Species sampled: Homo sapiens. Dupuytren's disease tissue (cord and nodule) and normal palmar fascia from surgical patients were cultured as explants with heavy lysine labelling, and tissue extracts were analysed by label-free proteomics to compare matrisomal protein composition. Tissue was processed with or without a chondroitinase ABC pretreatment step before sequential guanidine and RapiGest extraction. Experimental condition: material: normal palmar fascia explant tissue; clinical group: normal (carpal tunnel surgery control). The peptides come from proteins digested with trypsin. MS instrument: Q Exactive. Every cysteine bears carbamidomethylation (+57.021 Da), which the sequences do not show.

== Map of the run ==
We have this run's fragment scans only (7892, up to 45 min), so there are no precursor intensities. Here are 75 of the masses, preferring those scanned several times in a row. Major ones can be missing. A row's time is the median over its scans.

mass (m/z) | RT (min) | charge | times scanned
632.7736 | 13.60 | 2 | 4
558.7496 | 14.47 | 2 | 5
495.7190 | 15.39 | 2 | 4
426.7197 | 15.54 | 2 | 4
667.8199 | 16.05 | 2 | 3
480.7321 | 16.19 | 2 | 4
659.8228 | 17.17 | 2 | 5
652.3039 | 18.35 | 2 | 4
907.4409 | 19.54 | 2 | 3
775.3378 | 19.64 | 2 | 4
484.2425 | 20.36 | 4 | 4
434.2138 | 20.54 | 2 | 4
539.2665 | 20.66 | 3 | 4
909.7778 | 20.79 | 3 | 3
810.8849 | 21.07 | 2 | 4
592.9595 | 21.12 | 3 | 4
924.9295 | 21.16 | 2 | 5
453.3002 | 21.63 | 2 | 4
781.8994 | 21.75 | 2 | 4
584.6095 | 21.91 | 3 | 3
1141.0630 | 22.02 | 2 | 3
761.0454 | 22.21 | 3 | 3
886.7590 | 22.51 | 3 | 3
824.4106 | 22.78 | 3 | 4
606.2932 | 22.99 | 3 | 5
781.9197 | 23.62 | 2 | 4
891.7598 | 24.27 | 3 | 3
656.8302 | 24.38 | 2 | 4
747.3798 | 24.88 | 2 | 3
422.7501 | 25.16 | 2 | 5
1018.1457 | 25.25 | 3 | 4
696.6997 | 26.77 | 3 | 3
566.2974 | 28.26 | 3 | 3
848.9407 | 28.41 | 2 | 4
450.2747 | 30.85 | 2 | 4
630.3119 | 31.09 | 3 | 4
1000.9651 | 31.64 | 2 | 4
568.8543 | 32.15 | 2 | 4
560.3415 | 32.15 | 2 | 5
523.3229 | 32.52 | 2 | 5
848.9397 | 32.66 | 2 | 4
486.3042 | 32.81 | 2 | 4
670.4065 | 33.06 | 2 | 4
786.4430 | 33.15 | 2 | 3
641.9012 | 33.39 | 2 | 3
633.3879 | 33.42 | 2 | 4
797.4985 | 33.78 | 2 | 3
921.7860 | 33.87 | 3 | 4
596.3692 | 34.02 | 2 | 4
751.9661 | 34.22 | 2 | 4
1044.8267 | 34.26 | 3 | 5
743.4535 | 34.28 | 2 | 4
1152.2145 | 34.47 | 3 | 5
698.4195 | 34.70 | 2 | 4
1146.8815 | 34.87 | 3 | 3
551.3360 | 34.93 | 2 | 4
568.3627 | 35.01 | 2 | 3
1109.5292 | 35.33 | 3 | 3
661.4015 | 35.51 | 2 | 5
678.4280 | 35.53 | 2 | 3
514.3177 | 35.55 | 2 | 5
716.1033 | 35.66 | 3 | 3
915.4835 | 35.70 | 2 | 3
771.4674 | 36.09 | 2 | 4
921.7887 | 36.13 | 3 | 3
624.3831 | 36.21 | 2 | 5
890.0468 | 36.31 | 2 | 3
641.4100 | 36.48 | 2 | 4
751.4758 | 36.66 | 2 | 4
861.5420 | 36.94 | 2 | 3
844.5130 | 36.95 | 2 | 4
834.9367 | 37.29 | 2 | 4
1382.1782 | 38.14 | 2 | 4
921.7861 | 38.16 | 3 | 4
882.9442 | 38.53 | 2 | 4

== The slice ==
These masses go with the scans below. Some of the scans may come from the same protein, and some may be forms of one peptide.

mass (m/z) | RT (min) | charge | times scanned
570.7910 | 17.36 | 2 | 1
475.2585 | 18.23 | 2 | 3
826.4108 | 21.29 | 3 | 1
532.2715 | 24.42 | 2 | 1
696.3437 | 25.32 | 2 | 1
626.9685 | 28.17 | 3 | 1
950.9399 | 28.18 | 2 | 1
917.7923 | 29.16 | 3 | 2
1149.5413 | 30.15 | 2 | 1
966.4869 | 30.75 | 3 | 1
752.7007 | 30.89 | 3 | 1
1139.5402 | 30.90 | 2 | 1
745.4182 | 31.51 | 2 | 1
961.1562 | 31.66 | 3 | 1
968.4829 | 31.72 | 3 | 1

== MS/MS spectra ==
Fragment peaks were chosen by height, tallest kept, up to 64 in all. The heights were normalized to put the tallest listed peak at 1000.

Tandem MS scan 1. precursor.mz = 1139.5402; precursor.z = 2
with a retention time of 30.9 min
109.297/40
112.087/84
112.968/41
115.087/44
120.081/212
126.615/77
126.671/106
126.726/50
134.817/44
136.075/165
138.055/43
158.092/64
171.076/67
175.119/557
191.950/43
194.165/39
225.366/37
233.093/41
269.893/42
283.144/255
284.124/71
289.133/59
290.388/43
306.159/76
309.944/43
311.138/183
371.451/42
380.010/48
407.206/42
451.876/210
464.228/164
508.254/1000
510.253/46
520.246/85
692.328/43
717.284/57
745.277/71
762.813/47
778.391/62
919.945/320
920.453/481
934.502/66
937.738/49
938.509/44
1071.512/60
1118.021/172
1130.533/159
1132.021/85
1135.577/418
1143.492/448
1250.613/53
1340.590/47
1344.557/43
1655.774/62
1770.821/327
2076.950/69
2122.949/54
First choice: FYEGPELVADSNVVLDTTMR with a sodium ion in place of a proton (+21.982 Da) (unlocalised)
Certainty: 90%
Source protein: Cartilage oligomeric matrix protein (COMP, P49747)
Fragment matches:
109.297/40 ?
112.087/84 immonium R-17
112.968/41 ?
115.087/44 ?
120.081/212 immonium F
126.615/77 ?
126.671/106 ?
126.726/50 ?
134.817/44 ?
136.075/165 immonium Y
138.055/43 ?
158.092/64 y1-17
171.076/67 ?
175.119/557 y1
191.950/43 ?
194.165/39 ?
225.366/37 ?
233.093/41 internal TM
269.893/42 ?
283.144/255 a2
284.124/71 internal GPE
289.133/59 y2-17
290.388/43 ?
306.159/76 y2
309.944/43 ?
311.138/183 b2
371.451/42 ?
380.010/48 ?
407.206/42 y3
451.876/210 ?
464.228/164 ?
508.254/1000 y4
510.253/46 ?
520.246/85 ?
692.328/43 ?
717.284/57 a6
745.277/71 b6
762.813/47 ?
778.391/62 ?
919.945/320 ?
920.453/481 ?
934.502/66 y8
937.738/49 ?
938.509/44 ?
1071.512/60 ?
1118.021/172 ?
1130.533/159 precursor-18^2
1132.021/85 ?
1135.577/418 y10
1143.492/448 b10
1250.613/53 y11
1340.590/47 ?
1344.557/43 ?
1655.774/62 ?
1770.821/327 b16
2076.950/69 ?
2122.949/54 ?

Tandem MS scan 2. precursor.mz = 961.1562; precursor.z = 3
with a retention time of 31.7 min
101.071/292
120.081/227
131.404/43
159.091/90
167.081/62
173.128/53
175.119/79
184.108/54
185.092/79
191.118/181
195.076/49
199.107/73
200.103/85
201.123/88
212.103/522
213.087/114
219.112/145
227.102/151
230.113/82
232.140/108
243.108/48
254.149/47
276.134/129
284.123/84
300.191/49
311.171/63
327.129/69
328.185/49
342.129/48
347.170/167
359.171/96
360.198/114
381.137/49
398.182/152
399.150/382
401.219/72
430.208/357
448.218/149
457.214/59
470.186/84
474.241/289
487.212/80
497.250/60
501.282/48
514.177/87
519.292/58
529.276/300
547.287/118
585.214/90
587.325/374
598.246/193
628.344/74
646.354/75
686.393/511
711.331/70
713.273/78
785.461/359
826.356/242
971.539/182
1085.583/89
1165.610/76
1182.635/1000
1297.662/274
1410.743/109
First choice: AFQTVVLDPEGDAQIDPNWVVLNQGR
Certainty: 99%
Source protein: Cartilage oligomeric matrix protein (COMP, P49747)
Fragment matches:
101.071/292 immonium Q
120.081/227 immonium F
131.404/43 ?
159.091/90 immonium W
167.081/62 ?
173.128/53 internal TV-28
175.119/79 y1
184.108/54 internal PN-28
185.092/79 internal DP-28
191.118/181 a2
195.076/49 ?
199.107/73 internal PE-28
200.103/85 internal AQ
201.123/88 internal TV
212.103/522 internal PN
213.087/114 internal DP
219.112/145 b2
227.102/151 internal PE
230.113/82 internal QT
232.140/108 y2
243.108/48 internal NQ
254.149/47 ?
276.134/129 internal FQ
284.123/84 internal PEG
300.191/49 internal TVV
311.171/63 ?
327.129/69 internal DPN
328.185/49 internal VLD
342.129/48 internal DPE
347.170/167 b3
359.171/96 ?
360.198/114 y3
381.137/49 ?
398.182/152 internal PNW
399.150/382 internal DPEG
401.219/72 ?
430.208/357 b4-18
448.218/149 b4
457.214/59 y4-17
470.186/84 internal PEGDA
474.241/289 y4
487.212/80 ?
497.250/60 internal PNWV
501.282/48 ?
514.177/87 ?
519.292/58 a5
529.276/300 b5-18
547.287/118 b5
585.214/90 ?
587.325/374 y5
598.246/193 internal PEGDAQ
628.344/74 b6-18
646.354/75 b6
686.393/511 y6
711.331/70 ?
713.273/78 ?
785.461/359 y7
826.356/242 ?
971.539/182 ?
1085.583/89 y9
1165.610/76 y10-17
1182.635/1000 y10
1297.662/274 y11
1410.743/109 y12

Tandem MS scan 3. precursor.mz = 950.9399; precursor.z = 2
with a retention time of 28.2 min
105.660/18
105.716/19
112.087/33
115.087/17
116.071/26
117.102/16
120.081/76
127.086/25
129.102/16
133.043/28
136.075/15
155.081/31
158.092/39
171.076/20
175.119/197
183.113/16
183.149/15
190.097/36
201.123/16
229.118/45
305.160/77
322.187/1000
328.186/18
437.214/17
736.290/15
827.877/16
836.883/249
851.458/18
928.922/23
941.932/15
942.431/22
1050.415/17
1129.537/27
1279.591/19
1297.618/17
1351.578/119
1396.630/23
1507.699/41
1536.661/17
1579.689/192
First choice: IDVCPENAEVTLTDFR with a sodium ion in place of a proton (+21.982 Da) (unlocalised)
Certainty: 40%
Source protein: Cartilage oligomeric matrix protein (COMP, P49747) (or a close relative), if the peptide is right
Fragment matches:
105.660/18 ?
105.716/19 ?
112.087/33 immonium R-17
115.087/17 ?
116.071/26 ?
117.102/16 ?
120.081/76 immonium F
127.086/25 ?
129.102/16 ?
133.043/28 immonium C(cam)
136.075/15 ?
155.081/31 ?
158.092/39 y1-17
171.076/20 ?
175.119/197 y1
183.113/16 ?
183.149/15 ?
190.097/36 ?
201.123/16 a2
229.118/45 b2
305.160/77 y2-17
322.187/1000 y2
328.186/18 b3
437.214/17 y3
736.290/15 b6
827.877/16 y14-18^2
836.883/249 y14^2
851.458/18 y7
928.922/23 ?
941.932/15 precursor-18^2
942.431/22 precursor-17^2
1050.415/17 b9
1129.537/27 ?
1279.591/19 ?
1297.618/17 ?
1351.578/119 ?
1396.630/23 y12-17
1507.699/41 ?
1536.661/17 ?
1579.689/192 b14

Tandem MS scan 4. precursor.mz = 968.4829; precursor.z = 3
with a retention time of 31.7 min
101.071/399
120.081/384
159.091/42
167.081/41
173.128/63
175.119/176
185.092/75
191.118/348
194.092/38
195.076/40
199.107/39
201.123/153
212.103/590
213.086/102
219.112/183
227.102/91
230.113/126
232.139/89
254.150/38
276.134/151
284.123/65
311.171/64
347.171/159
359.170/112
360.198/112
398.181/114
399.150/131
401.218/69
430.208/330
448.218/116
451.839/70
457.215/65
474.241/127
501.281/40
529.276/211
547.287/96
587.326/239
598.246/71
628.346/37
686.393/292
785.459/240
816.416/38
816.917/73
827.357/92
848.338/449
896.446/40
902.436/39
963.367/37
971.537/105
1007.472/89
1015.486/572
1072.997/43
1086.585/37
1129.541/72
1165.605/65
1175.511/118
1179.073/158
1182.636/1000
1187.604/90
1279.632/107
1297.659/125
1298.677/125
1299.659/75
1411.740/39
Relative to scan 2, the neutral mass is about 21.98 Da heavier. The peaks in common include that scan's y2, y3, y4, y5, y6, y7, y10 and y11.
First choice: AFQTVVLDPEGDAQIDPNWVVLNQGR + a sodium ion in place of a proton (+21.982 Da) (site open)
Certainty: 90%
Source protein: Cartilage oligomeric matrix protein (COMP, P49747)
Fragment matches:
101.071/399 immonium Q
120.081/384 immonium F
159.091/42 immonium W
167.081/41 ?
173.128/63 internal TV-28
175.119/176 y1
185.092/75 internal DP-28
191.118/348 a2
194.092/38 ?
195.076/40 ?
199.107/39 internal PE-28
201.123/153 internal TV
212.103/590 internal PN
213.086/102 internal DP
219.112/183 b2
227.102/91 internal PE
230.113/126 internal QT
232.139/89 y2
254.150/38 ?
276.134/151 internal FQ
284.123/65 internal PEG
311.171/64 ?
347.171/159 b3
359.170/112 ?
360.198/112 y3
398.181/114 internal PNW
399.150/131 internal DPEG
401.218/69 ?
430.208/330 b4-18
448.218/116 b4
451.839/70 ?
457.215/65 y4-17
474.241/127 y4
501.281/40 ?
529.276/211 b5-18
547.287/96 b5
587.326/239 y5
598.246/71 ?
628.346/37 b6-18
686.393/292 y6
785.459/240 y7
816.416/38 ?
816.917/73 ?
827.357/92 ?
848.338/449 ?
896.446/40 ?
902.436/39 y16^2
963.367/37 ?
971.537/105 ?
1007.472/89 ?
1015.486/572 y18^2
1072.997/43 y19^2
1086.585/37 ?
1129.541/72 y20^2
1165.605/65 y10-17
1175.511/118 ?
1179.073/158 y21^2
1182.636/1000 y10
1187.604/90 ?
1279.632/107 ?
1297.659/125 y11
1298.677/125 ?
1299.659/75 ?
1411.740/39 ?

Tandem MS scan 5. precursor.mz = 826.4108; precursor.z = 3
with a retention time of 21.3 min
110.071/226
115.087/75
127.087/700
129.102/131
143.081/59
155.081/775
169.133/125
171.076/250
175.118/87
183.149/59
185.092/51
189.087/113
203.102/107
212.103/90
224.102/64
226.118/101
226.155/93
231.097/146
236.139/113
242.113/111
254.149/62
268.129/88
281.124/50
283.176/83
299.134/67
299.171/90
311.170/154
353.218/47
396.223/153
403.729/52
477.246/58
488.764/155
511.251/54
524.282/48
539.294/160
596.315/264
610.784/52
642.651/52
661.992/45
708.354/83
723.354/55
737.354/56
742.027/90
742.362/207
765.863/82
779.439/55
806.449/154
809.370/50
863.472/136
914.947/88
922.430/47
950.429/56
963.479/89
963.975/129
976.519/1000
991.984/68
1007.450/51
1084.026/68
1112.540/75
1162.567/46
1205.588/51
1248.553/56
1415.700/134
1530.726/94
First choice: GPVGPSGPP[Oxidation]GKDGTSGHP[Oxidation]GPIGPP[Oxidation]GPR
Certainty: 60%
Source protein: Collagen alpha-1(III) chain (COL3A1, P02461), if the peptide is right
Fragment matches:
110.071/226 immonium H
115.087/75 ?
127.087/700 a2
129.102/131 ?
143.081/59 internal P[Oxidation]G-28
155.081/775 b2
169.133/125 ?
171.076/250 internal P[Oxidation]G
175.118/87 y1
183.149/59 ?
185.092/51 internal PS
189.087/113 internal TS
203.102/107 ?
212.103/90 ?
224.102/64 internal GPS-18
226.118/101 ?
226.155/93 a3
231.097/146 ?
236.139/113 b3-18
242.113/111 internal GPS
254.149/62 b3
268.129/88 internal GPP[Oxidation]
281.124/50 ?
283.176/83 a4
299.134/67 internal GPSG
299.171/90 internal P[Oxidation]GK
311.170/154 b4
353.218/47 ?
396.223/153 internal PP[Oxidation]GK
403.729/52 y8^2
477.246/58 b6-18
488.764/155 y10^2
511.251/54 internal PP[Oxidation]GKD
524.282/48 ?
539.294/160 y5
596.315/264 y6
610.784/52 ?
642.651/52 ?
661.992/45 ?
708.354/83 y15^2
723.354/55 ?
737.354/56 ?
742.027/90 y24^3
742.362/207 y24^3+i
765.863/82 y16^2
779.439/55 ?
806.449/154 y8
809.370/50 ?
863.472/136 y9
914.947/88 y19^2
922.430/47 ?
950.429/56 ?
963.479/89 y20^2
963.975/129 y20^2+i
976.519/1000 y10
991.984/68 y21^2
1007.450/51 ?
1084.026/68 y23^2
1112.540/75 y24^2
1162.567/46 ?
1205.588/51 ?
1248.553/56 ?
1415.700/134 y15
1530.726/94 y16

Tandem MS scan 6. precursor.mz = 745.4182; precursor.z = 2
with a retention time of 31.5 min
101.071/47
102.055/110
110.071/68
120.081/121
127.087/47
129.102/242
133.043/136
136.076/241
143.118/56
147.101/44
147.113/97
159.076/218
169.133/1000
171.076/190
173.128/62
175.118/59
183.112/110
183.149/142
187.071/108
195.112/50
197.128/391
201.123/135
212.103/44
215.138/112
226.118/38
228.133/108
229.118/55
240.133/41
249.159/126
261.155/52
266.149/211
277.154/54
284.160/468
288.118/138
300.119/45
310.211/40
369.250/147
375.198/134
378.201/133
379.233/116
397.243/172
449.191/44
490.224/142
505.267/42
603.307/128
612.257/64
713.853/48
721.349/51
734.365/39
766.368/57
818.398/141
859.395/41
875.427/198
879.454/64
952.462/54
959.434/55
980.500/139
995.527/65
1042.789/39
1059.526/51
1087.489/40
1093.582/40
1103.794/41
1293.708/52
First choice: PVSLLTLYLDNNK
Certainty: 99%
Source protein: Lumican (LUM, P51884)
Fragment matches:
101.071/47 ?
102.055/110 ?
110.071/68 ?
120.081/121 ?
127.087/47 ?
129.102/242 y1-18
133.043/136 ?
136.076/241 immonium Y
143.118/56 ?
147.101/44 ?
147.113/97 y1
159.076/218 ?
169.133/1000 a2
171.076/190 ?
173.128/62 internal SL-28
175.118/59 ?
183.112/110 internal SL-18
183.149/142 ?
187.071/108 ?
195.112/50 ?
197.128/391 b2
201.123/135 internal SL
212.103/44 ?
215.138/112 internal LT
226.118/38 ?
228.133/108 ?
229.118/55 internal LD
240.133/41 ?
249.159/126 internal LY-28
261.155/52 y2
266.149/211 b3-18
277.154/54 internal LY
284.160/468 b3
288.118/138 ?
300.119/45 ?
310.211/40 ?
369.250/147 a4
375.198/134 y3
378.201/133 internal TLY
379.233/116 b4-18
397.243/172 b4
449.191/44 ?
490.224/142 y4
505.267/42 internal LYLD
603.307/128 y5
612.257/64 ?
713.853/48 ?
721.349/51 ?
734.365/39 ?
766.368/57 y6
818.398/141 ?
859.395/41 ?
875.427/198 ?
879.454/64 y7
952.462/54 ?
959.434/55 ?
980.500/139 y8
995.527/65 ?
1042.789/39 ?
1059.526/51 ?
1087.489/40 ?
1093.582/40 y9
1103.794/41 ?
1293.708/52 y11

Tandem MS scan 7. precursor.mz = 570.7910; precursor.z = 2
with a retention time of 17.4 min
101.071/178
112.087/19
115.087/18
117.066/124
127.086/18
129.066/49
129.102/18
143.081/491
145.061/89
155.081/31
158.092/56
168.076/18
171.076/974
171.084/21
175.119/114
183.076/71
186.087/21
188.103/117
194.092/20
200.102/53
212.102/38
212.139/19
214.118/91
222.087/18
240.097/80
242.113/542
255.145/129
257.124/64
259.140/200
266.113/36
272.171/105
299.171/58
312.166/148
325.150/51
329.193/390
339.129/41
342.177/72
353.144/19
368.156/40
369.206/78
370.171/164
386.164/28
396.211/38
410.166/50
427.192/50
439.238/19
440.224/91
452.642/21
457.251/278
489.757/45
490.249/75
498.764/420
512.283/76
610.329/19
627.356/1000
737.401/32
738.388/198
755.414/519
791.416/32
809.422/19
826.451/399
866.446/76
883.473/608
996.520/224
First choice: GSP[Oxidation]GAQGLQGPR
Certainty: 75%
Source protein: Collagen alpha-1(II) chain (COL2A1, P02458), if the peptide is right
Fragment matches:
101.071/178 immonium Q
112.087/19 immonium R-17
115.087/18 ?
117.066/124 a2
127.086/18 internal GP-28
129.066/49 internal GA
129.102/18 ?
143.081/491 internal P[Oxidation]G-28
145.061/89 b2
155.081/31 internal GP
158.092/56 y1-17
168.076/18 ?
171.076/974 internal P[Oxidation]G
171.084/21 ?
175.119/114 y1
183.076/71 ?
186.087/21 internal QG
188.103/117 ?
194.092/20 ?
200.102/53 internal AQ
212.102/38 ?
212.139/19 ?
214.118/91 ?
222.087/18 ?
240.097/80 b3-18
242.113/542 internal P[Oxidation]GA
255.145/129 y2-17
257.124/64 internal GAQ
259.140/200 ?
266.113/36 ?
272.171/105 y2
299.171/58 internal QGL
312.166/148 y3-17
325.150/51 ?
329.193/390 y3
339.129/41 ?
342.177/72 ?
353.144/19 ?
368.156/40 b5-18
369.206/78 ?
370.171/164 internal P[Oxidation]GAQ
386.164/28 b5
396.211/38 ?
410.166/50 ?
427.192/50 internal P[Oxidation]GAQG
439.238/19 y4-18
440.224/91 y4-17
452.642/21 ?
457.251/278 y4
489.757/45 ?
490.249/75 y10-17^2
498.764/420 y10^2
512.283/76 ?
610.329/19 y6-17
627.356/1000 y6
737.401/32 ?
738.388/198 y7-17
755.414/519 y7
791.416/32 ?
809.422/19 y8-17
826.451/399 y8
866.446/76 y9-17
883.473/608 y9
996.520/224 y10

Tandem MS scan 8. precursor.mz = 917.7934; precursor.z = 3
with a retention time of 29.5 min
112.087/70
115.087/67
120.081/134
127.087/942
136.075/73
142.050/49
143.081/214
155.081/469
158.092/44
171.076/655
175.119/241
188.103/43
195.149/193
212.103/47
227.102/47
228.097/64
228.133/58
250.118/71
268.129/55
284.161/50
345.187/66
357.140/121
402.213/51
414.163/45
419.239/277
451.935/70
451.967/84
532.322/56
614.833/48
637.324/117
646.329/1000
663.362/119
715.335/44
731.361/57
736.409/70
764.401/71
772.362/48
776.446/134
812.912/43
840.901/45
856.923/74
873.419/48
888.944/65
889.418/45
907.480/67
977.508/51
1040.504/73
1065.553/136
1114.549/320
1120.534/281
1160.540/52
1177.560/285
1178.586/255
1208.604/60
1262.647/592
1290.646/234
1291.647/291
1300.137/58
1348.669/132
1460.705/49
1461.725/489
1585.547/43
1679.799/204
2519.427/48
First choice: GPP[Oxidation]GRP[Oxidation]GLP[Oxidation]GADGLP[Oxidation]GP[Oxidation]P[Oxidation]GTMLMLPFR
Certainty: 70%
Source protein: Collagen alpha-1(V) chain (COL5A1, P20908) (or a close relative), if the peptide is right
Fragment matches:
112.087/70 immonium R-17
115.087/67 ?
120.081/134 immonium F
127.087/942 a2
136.075/73 ?
142.050/49 ?
143.081/214 internal P[Oxidation]G-28
155.081/469 b2
158.092/44 y1-17
171.076/655 internal P[Oxidation]G
175.119/241 y1
188.103/43 ?
195.149/193 ?
212.103/47 ?
227.102/47 internal P[Oxidation]P[Oxidation]
228.097/64 ?
228.133/58 ?
250.118/71 b3-18
268.129/55 b3
284.161/50 internal P[Oxidation]GL
345.187/66 ?
357.140/121 internal P[Oxidation]GAD
402.213/51 y3-17
414.163/45 internal P[Oxidation]GADG
419.239/277 y3
451.935/70 ?
451.967/84 ?
532.322/56 y4
614.833/48 ?
637.324/117 ?
646.329/1000 y11^2
663.362/119 y5
715.335/44 ?
731.361/57 y13^2
736.409/70 a8
764.401/71 b8
772.362/48 ?
776.446/134 y6
812.912/43 ?
840.901/45 ?
856.923/74 ?
873.419/48 ?
888.944/65 ?
889.418/45 ?
907.480/67 y7
977.508/51 ?
1040.504/73 ?
1065.553/136 y9
1114.549/320 ?
1120.534/281 b12
1160.540/52 b13-17
1177.560/285 b13
1178.586/255 ?
1208.604/60 ?
1262.647/592 a14
1290.646/234 b14
1291.647/291 y11
1300.137/58 ?
1348.669/132 y12
1460.705/49 b16
1461.725/489 y13
1585.547/43 ?
1679.799/204 ?
2519.427/48 ?

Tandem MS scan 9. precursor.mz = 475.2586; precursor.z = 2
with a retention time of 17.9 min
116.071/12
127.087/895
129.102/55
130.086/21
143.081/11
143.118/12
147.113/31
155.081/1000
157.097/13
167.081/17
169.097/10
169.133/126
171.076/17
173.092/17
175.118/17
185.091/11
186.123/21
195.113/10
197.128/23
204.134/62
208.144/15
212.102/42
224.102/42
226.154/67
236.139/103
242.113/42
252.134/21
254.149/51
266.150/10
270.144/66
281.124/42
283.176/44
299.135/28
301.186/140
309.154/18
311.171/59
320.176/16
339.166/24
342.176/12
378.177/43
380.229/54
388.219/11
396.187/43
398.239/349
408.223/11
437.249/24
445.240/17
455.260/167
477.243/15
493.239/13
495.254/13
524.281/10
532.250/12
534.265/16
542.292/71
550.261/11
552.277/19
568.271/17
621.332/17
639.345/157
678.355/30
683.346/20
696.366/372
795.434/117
First choice: GPVGPSGPPGK
Certainty: 99%
Source protein: Collagen alpha-1(III) chain (COL3A1, P02461)
Fragment matches:
116.071/12 ?
127.087/895 a2
129.102/55 y1-18
130.086/21 y1-17
143.081/11 ?
143.118/12 ?
147.113/31 y1
155.081/1000 b2
157.097/13 internal VG
167.081/17 internal PS-18
169.097/10 ?
169.133/126 internal PV-28
171.076/17 ?
173.092/17 ?
175.118/17 ?
185.091/11 internal PS
186.123/21 y2-18
195.113/10 internal PP
197.128/23 internal PV
204.134/62 y2
208.144/15 ?
212.102/42 ?
224.102/42 internal GPS-18
226.154/67 a3
236.139/103 b3-18
242.113/42 internal GPS
252.134/21 internal GPP
254.149/51 b3
266.150/10 ?
270.144/66 ?
281.124/42 ?
283.176/44 y3-18
299.135/28 internal GPSG
301.186/140 y3
309.154/18 internal GPPG
311.171/59 b4
320.176/16 y7^2
339.166/24 internal PSGP
342.176/12 ?
378.177/43 ?
380.229/54 y4-18
388.219/11 ?
396.187/43 ?
398.239/349 y4
408.223/11 b5
437.249/24 ?
445.240/17 ?
455.260/167 y5
477.243/15 b6-18
493.239/13 internal PSGPPG
495.254/13 b6
524.281/10 y6-18
532.250/12 ?
534.265/16 b7-18
542.292/71 y6
550.261/11 ?
552.277/19 b7
568.271/17 ?
621.332/17 y7-18
639.345/157 y7
678.355/30 y8-18
683.346/20 ?
696.366/372 y8
795.434/117 y9

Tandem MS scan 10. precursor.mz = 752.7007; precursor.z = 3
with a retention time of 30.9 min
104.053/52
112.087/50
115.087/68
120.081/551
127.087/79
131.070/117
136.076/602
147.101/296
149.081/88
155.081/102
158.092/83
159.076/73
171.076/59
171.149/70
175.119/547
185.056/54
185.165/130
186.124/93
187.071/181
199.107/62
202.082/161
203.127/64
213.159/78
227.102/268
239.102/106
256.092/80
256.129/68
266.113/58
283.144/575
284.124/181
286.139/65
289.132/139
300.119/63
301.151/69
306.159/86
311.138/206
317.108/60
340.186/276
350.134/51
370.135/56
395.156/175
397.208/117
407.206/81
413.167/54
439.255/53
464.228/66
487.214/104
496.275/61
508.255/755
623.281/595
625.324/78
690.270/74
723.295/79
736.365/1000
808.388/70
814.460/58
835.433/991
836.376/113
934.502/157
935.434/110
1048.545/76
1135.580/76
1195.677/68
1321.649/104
Relative to scan 1, this peptide measures about 21.99 Da lighter. Recurring here: that scan's b2, y1, y2, y3, y4, y8 and y10. Moved by the same mass: that scan's b6 to 723.30.
First choice: FYEGPELVADSNVVLDTTMR
Certainty: 99%
Source protein: Cartilage oligomeric matrix protein (COMP, P49747)
Fragment matches:
104.053/52 immonium M
112.087/50 immonium R-17
115.087/68 ?
120.081/551 immonium F
127.087/79 internal GP-28
131.070/117 ?
136.076/602 immonium Y
147.101/296 ?
149.081/88 ?
155.081/102 internal GP
158.092/83 y1-17
159.076/73 internal EG-28
171.076/59 ?
171.149/70 ?
175.119/547 y1
185.056/54 ?
185.165/130 internal LV-28
186.124/93 ?
187.071/181 internal EG
199.107/62 internal PE-28
202.082/161 internal SN
203.127/64 ?
213.159/78 internal LV
227.102/268 internal PE
239.102/106 ?
256.092/80 ?
256.129/68 ?
266.113/58 internal EGP-18
283.144/575 a2
284.124/181 internal EGP
286.139/65 internal VAD
289.132/139 y2-17
300.119/63 ?
301.151/69 internal SNV
306.159/86 y2
311.138/206 b2
317.108/60 internal DSN
340.186/276 internal PEL
350.134/51 internal YEG
370.135/56 ?
395.156/175 ?
397.208/117 internal GPEL
407.206/81 y3
413.167/54 internal EGPE
439.255/53 internal PELV
464.228/66 ?
487.214/104 ?
496.275/61 ?
508.255/755 y4
623.281/595 y5
625.324/78 ?
690.270/74 ?
723.295/79 b6
736.365/1000 y6
808.388/70 a7
814.460/58 ?
835.433/991 y7
836.376/113 b7
934.502/157 y8
935.434/110 ?
1048.545/76 y9
1135.580/76 y10
1195.677/68 ?
1321.649/104 y12

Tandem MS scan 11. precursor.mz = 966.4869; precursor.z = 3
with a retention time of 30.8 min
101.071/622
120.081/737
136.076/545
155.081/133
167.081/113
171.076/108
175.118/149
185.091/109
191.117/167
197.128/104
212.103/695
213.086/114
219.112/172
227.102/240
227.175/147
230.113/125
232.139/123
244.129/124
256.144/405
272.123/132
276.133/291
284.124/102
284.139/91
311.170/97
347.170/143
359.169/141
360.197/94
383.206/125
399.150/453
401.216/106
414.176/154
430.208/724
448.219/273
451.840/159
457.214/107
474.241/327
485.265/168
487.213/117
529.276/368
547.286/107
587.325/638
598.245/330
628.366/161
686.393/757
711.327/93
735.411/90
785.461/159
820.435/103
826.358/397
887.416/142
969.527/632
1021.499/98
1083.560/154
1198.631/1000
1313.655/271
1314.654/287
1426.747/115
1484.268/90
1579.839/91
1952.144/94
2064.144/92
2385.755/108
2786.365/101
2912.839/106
First choice: AFQTVVLDPEGDAQIDP[Oxidation]NWVVLNQGR
Certainty: 45%
Other possibilities: AFQTVVLDPEGDAQIDPNW[Oxidation]VVLNQGR [30%]
Positional isomers that this scan does not fully resolve.
Source protein: Cartilage oligomeric matrix protein (COMP, P49747), if the peptide is right
Fragment matches (first sequence):
101.071/622 immonium Q
120.081/737 immonium F
136.076/545 ?
155.081/133 ?
167.081/113 ?
171.076/108 ?
175.118/149 y1
185.091/109 internal DP-28
191.117/167 a2
197.128/104 ?
212.103/695 internal QT-18
213.086/114 internal DP
219.112/172 b2
227.102/240 internal PE
227.175/147 ?
230.113/125 internal QT
232.139/123 y2
244.129/124 ?
256.144/405 ?
272.123/132 ?
276.133/291 internal FQ
284.124/102 internal PEG
284.139/91 ?
311.170/97 ?
347.170/143 b3
359.169/141 ?
360.197/94 y3
383.206/125 ?
399.150/453 internal DPEG
401.216/106 ?
414.176/154 internal P[Oxidation]NW
430.208/724 b4-18
448.219/273 b4
451.840/159 ?
457.214/107 y4-17
474.241/327 y4
485.265/168 ?
487.213/117 ?
529.276/368 b5-18
547.286/107 b5
587.325/638 y5
598.245/330 internal PEGDAQ
628.366/161 ?
686.393/757 y6
711.327/93 ?
735.411/90 ?
785.461/159 y7
820.435/103 ?
826.358/397 ?
887.416/142 ?
969.527/632 ?
1021.499/98 ?
1083.560/154 ?
1198.631/1000 y10
1313.655/271 y11
1314.654/287 y11+i
1426.747/115 y12
1484.268/90 ?
1579.839/91 ?
1952.144/94 ?
2064.144/92 ?
2385.755/108 ?
2786.365/101 ?
2912.839/106 ?

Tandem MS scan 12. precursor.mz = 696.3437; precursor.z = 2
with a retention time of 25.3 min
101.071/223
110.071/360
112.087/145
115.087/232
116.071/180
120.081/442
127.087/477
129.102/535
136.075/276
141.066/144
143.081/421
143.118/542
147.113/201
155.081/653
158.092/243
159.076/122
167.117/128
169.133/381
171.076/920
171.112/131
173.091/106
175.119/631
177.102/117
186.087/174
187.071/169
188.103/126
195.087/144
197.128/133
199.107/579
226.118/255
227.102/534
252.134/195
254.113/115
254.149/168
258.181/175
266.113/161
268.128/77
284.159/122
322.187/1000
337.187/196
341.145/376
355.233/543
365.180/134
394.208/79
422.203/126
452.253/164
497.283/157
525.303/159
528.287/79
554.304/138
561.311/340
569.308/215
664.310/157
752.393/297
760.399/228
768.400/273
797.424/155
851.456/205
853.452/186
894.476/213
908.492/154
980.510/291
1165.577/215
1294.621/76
First choice: PENAEVTLTDFR
Certainty: 99%
Source protein: Cartilage oligomeric matrix protein (COMP, P49747) (or a close relative)
Fragment matches:
101.071/223 ?
110.071/360 ?
112.087/145 immonium R-17
115.087/232 ?
116.071/180 ?
120.081/442 immonium F
127.087/477 ?
129.102/535 ?
136.075/276 ?
141.066/144 ?
143.081/421 ?
143.118/542 ?
147.113/201 ?
155.081/653 ?
158.092/243 y1-17
159.076/122 ?
167.117/128 ?
169.133/381 ?
171.076/920 ?
171.112/131 ?
173.091/106 ?
175.119/631 y1
177.102/117 ?
186.087/174 ?
187.071/169 ?
188.103/126 ?
195.087/144 ?
197.128/133 ?
199.107/579 a2
226.118/255 ?
227.102/534 b2
252.134/195 ?
254.113/115 ?
254.149/168 ?
258.181/175 ?
266.113/161 ?
268.128/77 ?
284.159/122 ?
322.187/1000 y2
337.187/196 ?
341.145/376 b3
355.233/543 ?
365.180/134 ?
394.208/79 ?
422.203/126 ?
452.253/164 ?
497.283/157 ?
525.303/159 ?
528.287/79 ?
554.304/138 ?
561.311/340 ?
569.308/215 ?
664.310/157 ?
752.393/297 y6
760.399/228 ?
768.400/273 ?
797.424/155 ?
851.456/205 y7
853.452/186 ?
894.476/213 ?
908.492/154 ?
980.510/291 y8
1165.577/215 y10
1294.621/76 y11

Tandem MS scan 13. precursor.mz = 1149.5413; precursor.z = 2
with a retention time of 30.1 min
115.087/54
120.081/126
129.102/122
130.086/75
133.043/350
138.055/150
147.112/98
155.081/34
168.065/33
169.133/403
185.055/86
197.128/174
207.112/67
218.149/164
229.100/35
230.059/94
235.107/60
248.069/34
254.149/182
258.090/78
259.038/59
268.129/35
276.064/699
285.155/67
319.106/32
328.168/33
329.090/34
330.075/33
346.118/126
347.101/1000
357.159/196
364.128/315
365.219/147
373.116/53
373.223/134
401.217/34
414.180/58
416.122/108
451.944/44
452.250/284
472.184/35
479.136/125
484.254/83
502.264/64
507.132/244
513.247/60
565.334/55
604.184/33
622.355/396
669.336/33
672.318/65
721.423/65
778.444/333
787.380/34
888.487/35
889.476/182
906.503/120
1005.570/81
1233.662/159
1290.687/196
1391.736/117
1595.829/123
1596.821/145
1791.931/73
First choice: CDACPVGFTGPMVQGVGISFAK
Certainty: 99%
Source protein: Thrombospondin-4 (THBS4, P35443)
Fragment matches:
115.087/54 ?
120.081/126 immonium F
129.102/122 y1-18
130.086/75 y1-17
133.043/350 a1
138.055/150 ?
147.112/98 y1
155.081/34 internal GP
168.065/33 ?
169.133/403 internal PV-28
185.055/86 ?
197.128/174 internal PV
207.112/67 internal SF-28
218.149/164 y2
229.100/35 internal PM
230.059/94 ?
235.107/60 internal SF
248.069/34 a2
254.149/182 internal PVG
258.090/78 internal CP
259.038/59 ?
268.129/35 ?
276.064/699 b2
285.155/67 internal VQG
319.106/32 a3
328.168/33 internal PMV
329.090/34 b3-18
330.075/33 ?
346.118/126 ?
347.101/1000 b3
357.159/196 internal CPV
364.128/315 ?
365.219/147 y3
373.116/53 ?
373.223/134 ?
401.217/34 internal PVGF
414.180/58 internal CPVG
416.122/108 ?
451.944/44 ?
452.250/284 y4
472.184/35 ?
479.136/125 a4
484.254/83 ?
502.264/64 internal PVGFT
507.132/244 b4
513.247/60 internal PMVQG
565.334/55 y5
604.184/33 b5
622.355/396 y6
669.336/33 ?
672.318/65 ?
721.423/65 y7
778.444/333 y8
787.380/34 ?
888.487/35 y9-18
889.476/182 y9-17
906.503/120 y9
1005.570/81 y10
1233.662/159 y12
1290.687/196 y13
1391.736/117 y14
1595.829/123 y16
1596.821/145 y16+i
1791.931/73 y18

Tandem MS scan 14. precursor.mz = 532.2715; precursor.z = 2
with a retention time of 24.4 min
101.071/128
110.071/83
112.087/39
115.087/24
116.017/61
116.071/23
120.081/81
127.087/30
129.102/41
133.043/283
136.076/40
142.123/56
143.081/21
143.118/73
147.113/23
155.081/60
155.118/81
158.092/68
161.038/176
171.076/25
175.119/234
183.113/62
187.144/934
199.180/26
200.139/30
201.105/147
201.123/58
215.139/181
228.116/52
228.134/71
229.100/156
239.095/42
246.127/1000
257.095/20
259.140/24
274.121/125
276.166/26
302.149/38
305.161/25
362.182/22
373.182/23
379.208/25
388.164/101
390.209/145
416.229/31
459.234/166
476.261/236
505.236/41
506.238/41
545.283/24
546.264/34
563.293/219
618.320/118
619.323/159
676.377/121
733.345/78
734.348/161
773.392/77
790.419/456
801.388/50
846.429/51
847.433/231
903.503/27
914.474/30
First choice: CINLSPGFR
Certainty: 99%
Source protein: Thrombospondin-4 (THBS4, P35443)
Fragment matches:
101.071/128 ?
110.071/83 ?
112.087/39 immonium R-17
115.087/24 ?
116.017/61 ?
116.071/23 ?
120.081/81 immonium F
127.087/30 internal PG-28
129.102/41 ?
133.043/283 a1
136.076/40 ?
142.123/56 ?
143.081/21 ?
143.118/73 ?
147.113/23 ?
155.081/60 internal PG
155.118/81 ?
158.092/68 y1-17
161.038/176 ?
171.076/25 ?
175.119/234 y1
183.113/62 internal LS-18
187.144/934 ?
199.180/26 ?
200.139/30 internal IN-28
201.105/147 ?
201.123/58 internal LS
215.139/181 ?
228.116/52 ?
228.134/71 internal IN
229.100/156 ?
239.095/42 ?
246.127/1000 a2
257.095/20 ?
259.140/24 ?
274.121/125 b2
276.166/26 ?
302.149/38 internal PGF
305.161/25 y2-17
362.182/22 y3-17
373.182/23 ?
379.208/25 y3
388.164/101 b3
390.209/145 ?
416.229/31 ?
459.234/166 y4-17
476.261/236 y4
505.236/41 ?
506.238/41 ?
545.283/24 y5-18
546.264/34 y5-17
563.293/219 y5
618.320/118 ?
619.323/159 ?
676.377/121 y6
733.345/78 ?
734.348/161 ?
773.392/77 y7-17
790.419/456 y7
801.388/50 ?
846.429/51 ?
847.433/231 ?
903.503/27 y8
914.474/30 ?

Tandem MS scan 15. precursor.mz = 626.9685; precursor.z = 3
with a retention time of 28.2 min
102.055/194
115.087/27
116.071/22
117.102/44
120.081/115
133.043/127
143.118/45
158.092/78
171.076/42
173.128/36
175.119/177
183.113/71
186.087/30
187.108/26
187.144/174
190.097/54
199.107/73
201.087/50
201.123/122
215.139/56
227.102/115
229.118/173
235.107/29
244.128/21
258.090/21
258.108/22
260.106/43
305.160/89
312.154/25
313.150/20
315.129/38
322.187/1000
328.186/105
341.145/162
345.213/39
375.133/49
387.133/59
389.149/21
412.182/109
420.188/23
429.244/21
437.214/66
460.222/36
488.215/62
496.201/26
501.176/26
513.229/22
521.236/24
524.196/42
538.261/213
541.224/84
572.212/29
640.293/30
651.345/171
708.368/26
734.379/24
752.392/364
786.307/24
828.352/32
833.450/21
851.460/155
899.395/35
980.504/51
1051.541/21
Relative to scan 12, the neutral mass is about 487.21 Da heavier. Shared peaks include scan 12's y1, y2, y6, y7 and y8. Shifted by that mass: that scan's b3 to 828.35 (b7 here).
First choice: IDVCPENAEVTLTDFR
Certainty: 99%
Source protein: Cartilage oligomeric matrix protein (COMP, P49747) (or a close relative)
Fragment matches:
102.055/194 immonium E
115.087/27 ?
116.071/22 ?
117.102/44 ?
120.081/115 immonium F
133.043/127 immonium C(cam)
143.118/45 ?
158.092/78 y1-17
171.076/42 ?
173.128/36 ?
175.119/177 y1
183.113/71 ?
186.087/30 internal NA
187.108/26 ?
187.144/174 internal TL-28
190.097/54 ?
199.107/73 internal PE-28
201.087/50 internal AE
201.123/122 a2
215.139/56 internal TL
227.102/115 internal PE
229.118/173 b2
235.107/29 ?
244.128/21 ?
258.090/21 internal CP
258.108/22 ?
260.106/43 internal VC
305.160/89 y2-17
312.154/25 ?
313.150/20 ?
315.129/38 internal ENA
322.187/1000 y2
328.186/105 b3
341.145/162 internal PEN
345.213/39 ?
375.133/49 internal DVC
387.133/59 internal CPE
389.149/21 ?
412.182/109 internal PENA
420.188/23 y3-17
429.244/21 ?
437.214/66 y3
460.222/36 a4
488.215/62 b4
496.201/26 ?
501.176/26 internal CPEN
513.229/22 ?
521.236/24 y4-17
524.196/42 ?
538.261/213 y4
541.224/84 internal PENAE
572.212/29 ?
640.293/30 internal PENAEV
651.345/171 y5
708.368/26 ?
734.379/24 y6-18
752.392/364 y6
786.307/24 ?
828.352/32 b7
833.450/21 y7-18
851.460/155 y7
899.395/35 b8
980.504/51 y8
1051.541/21 y9

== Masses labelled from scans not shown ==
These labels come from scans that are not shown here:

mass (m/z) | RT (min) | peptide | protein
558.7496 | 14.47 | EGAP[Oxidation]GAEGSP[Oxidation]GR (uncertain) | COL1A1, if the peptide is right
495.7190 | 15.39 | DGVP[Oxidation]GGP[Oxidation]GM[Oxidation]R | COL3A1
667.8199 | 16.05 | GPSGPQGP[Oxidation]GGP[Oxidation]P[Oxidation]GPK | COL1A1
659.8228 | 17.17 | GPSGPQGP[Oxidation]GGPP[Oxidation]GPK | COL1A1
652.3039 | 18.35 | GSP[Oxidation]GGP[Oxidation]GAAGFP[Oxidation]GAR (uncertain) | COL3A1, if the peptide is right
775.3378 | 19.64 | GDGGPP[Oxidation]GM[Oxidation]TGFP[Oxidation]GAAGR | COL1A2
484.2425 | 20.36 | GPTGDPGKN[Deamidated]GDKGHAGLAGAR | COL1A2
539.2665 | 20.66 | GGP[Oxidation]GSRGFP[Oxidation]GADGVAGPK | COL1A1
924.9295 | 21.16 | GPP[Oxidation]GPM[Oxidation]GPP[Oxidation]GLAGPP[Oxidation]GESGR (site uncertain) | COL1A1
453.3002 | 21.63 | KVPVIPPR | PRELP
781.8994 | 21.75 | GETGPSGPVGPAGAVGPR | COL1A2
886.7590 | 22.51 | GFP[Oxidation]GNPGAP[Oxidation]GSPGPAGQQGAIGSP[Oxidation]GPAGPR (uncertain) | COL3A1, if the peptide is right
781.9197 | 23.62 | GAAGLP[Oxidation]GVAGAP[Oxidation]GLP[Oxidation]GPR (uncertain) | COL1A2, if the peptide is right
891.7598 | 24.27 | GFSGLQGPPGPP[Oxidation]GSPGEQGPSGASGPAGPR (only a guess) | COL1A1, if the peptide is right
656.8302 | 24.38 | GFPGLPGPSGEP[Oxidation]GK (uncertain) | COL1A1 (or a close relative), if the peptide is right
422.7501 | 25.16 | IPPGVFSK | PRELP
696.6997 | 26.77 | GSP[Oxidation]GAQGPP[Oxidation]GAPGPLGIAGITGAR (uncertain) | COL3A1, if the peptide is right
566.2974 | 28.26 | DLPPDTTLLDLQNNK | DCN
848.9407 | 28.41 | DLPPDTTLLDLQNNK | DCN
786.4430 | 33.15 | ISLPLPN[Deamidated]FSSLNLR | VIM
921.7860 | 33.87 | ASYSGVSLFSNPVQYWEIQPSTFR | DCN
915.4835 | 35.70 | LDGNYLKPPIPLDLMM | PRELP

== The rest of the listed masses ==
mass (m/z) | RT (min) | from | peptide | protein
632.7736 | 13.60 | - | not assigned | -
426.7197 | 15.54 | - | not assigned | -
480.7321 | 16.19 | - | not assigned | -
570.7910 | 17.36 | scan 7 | GSP[Oxidation]GAQGLQGPR (uncertain) | COL2A1, if the peptide is right
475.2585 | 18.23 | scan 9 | GPVGPSGPPGK | COL3A1
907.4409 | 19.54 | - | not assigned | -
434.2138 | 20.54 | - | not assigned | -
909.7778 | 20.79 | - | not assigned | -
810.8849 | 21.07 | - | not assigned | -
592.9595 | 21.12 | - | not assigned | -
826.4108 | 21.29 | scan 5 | GPVGPSGPP[Oxidation]GKDGTSGHP[Oxidation]GPIGPP[Oxidation]GPR (uncertain) | COL3A1, if the peptide is right
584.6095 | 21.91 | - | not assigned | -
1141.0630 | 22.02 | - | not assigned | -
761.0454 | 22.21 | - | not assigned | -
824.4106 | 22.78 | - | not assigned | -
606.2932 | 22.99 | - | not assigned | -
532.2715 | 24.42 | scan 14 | CINLSPGFR | THBS4
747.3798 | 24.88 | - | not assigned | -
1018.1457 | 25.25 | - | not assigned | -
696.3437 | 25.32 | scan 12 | PENAEVTLTDFR | COMP (or a close relative)
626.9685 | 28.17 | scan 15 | IDVCPENAEVTLTDFR | COMP (or a close relative)
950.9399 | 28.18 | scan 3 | IDVCPENAEVTLTDFR with a sodium ion in place of a proton (+21.982 Da) (unlocalised) (only a guess) | COMP (or a close relative), if the peptide is right
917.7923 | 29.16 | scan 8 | GPP[Oxidation]GRP[Oxidation]GLP[Oxidation]GADGLP[Oxidation]GP[Oxidation]P[Oxidation]GTMLMLPFR (uncertain) | COL5A1 (or a close relative), if the peptide is right
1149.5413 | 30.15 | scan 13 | CDACPVGFTGPMVQGVGISFAK | THBS4
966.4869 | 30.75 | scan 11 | AFQTVVLDPEGDAQIDP[Oxidation]NWVVLNQGR (only a guess) | COMP, if the peptide is right
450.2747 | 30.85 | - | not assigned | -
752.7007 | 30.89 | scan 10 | FYEGPELVADSNVVLDTTMR | COMP
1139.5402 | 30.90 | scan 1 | FYEGPELVADSNVVLDTTMR plus a sodium ion in place of a proton (+21.982 Da), site not determined | COMP
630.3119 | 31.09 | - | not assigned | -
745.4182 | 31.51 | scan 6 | PVSLLTLYLDNNK | LUM
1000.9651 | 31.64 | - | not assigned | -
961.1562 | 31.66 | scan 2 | AFQTVVLDPEGDAQIDPNWVVLNQGR | COMP
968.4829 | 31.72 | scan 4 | AFQTVVLDPEGDAQIDPNWVVLNQGR with a sodium ion in place of a proton (+21.982 Da) (unlocalised) | COMP
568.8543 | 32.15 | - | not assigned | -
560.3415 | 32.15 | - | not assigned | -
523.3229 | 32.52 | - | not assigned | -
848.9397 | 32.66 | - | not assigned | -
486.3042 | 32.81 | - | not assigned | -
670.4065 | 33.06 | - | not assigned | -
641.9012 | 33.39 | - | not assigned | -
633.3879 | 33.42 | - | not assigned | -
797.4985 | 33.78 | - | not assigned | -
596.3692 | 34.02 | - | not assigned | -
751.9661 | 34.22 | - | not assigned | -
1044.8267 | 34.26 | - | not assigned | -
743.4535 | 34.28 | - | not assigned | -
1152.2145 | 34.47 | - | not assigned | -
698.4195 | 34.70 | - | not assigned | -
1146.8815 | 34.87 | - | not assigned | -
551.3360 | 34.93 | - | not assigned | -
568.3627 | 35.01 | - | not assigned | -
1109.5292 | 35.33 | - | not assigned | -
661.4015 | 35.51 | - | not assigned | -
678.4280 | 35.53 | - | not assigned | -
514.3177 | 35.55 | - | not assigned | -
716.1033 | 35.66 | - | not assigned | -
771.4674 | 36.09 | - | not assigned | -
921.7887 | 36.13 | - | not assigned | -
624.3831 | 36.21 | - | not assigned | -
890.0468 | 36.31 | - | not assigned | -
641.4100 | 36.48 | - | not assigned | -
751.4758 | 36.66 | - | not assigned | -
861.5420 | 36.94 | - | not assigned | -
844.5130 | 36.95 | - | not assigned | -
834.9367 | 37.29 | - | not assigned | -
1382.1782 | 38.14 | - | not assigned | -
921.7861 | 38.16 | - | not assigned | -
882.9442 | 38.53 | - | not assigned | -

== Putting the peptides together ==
- Scans 1, 2, 4, 10, 12 and 15: 4 peptides of Cartilage oligomeric matrix protein (COMP, P49747). These scans cover residues 517-558 and 699-718 of its 757 residues. 2 of the peptides could also come from a close relative. Scans 3 and 11 may belong here too.
- Scans 13 and 14: 2 peptides of Thrombospondin-4 (THBS4, P35443). These scans cover residues 341-371 of its 961 residues.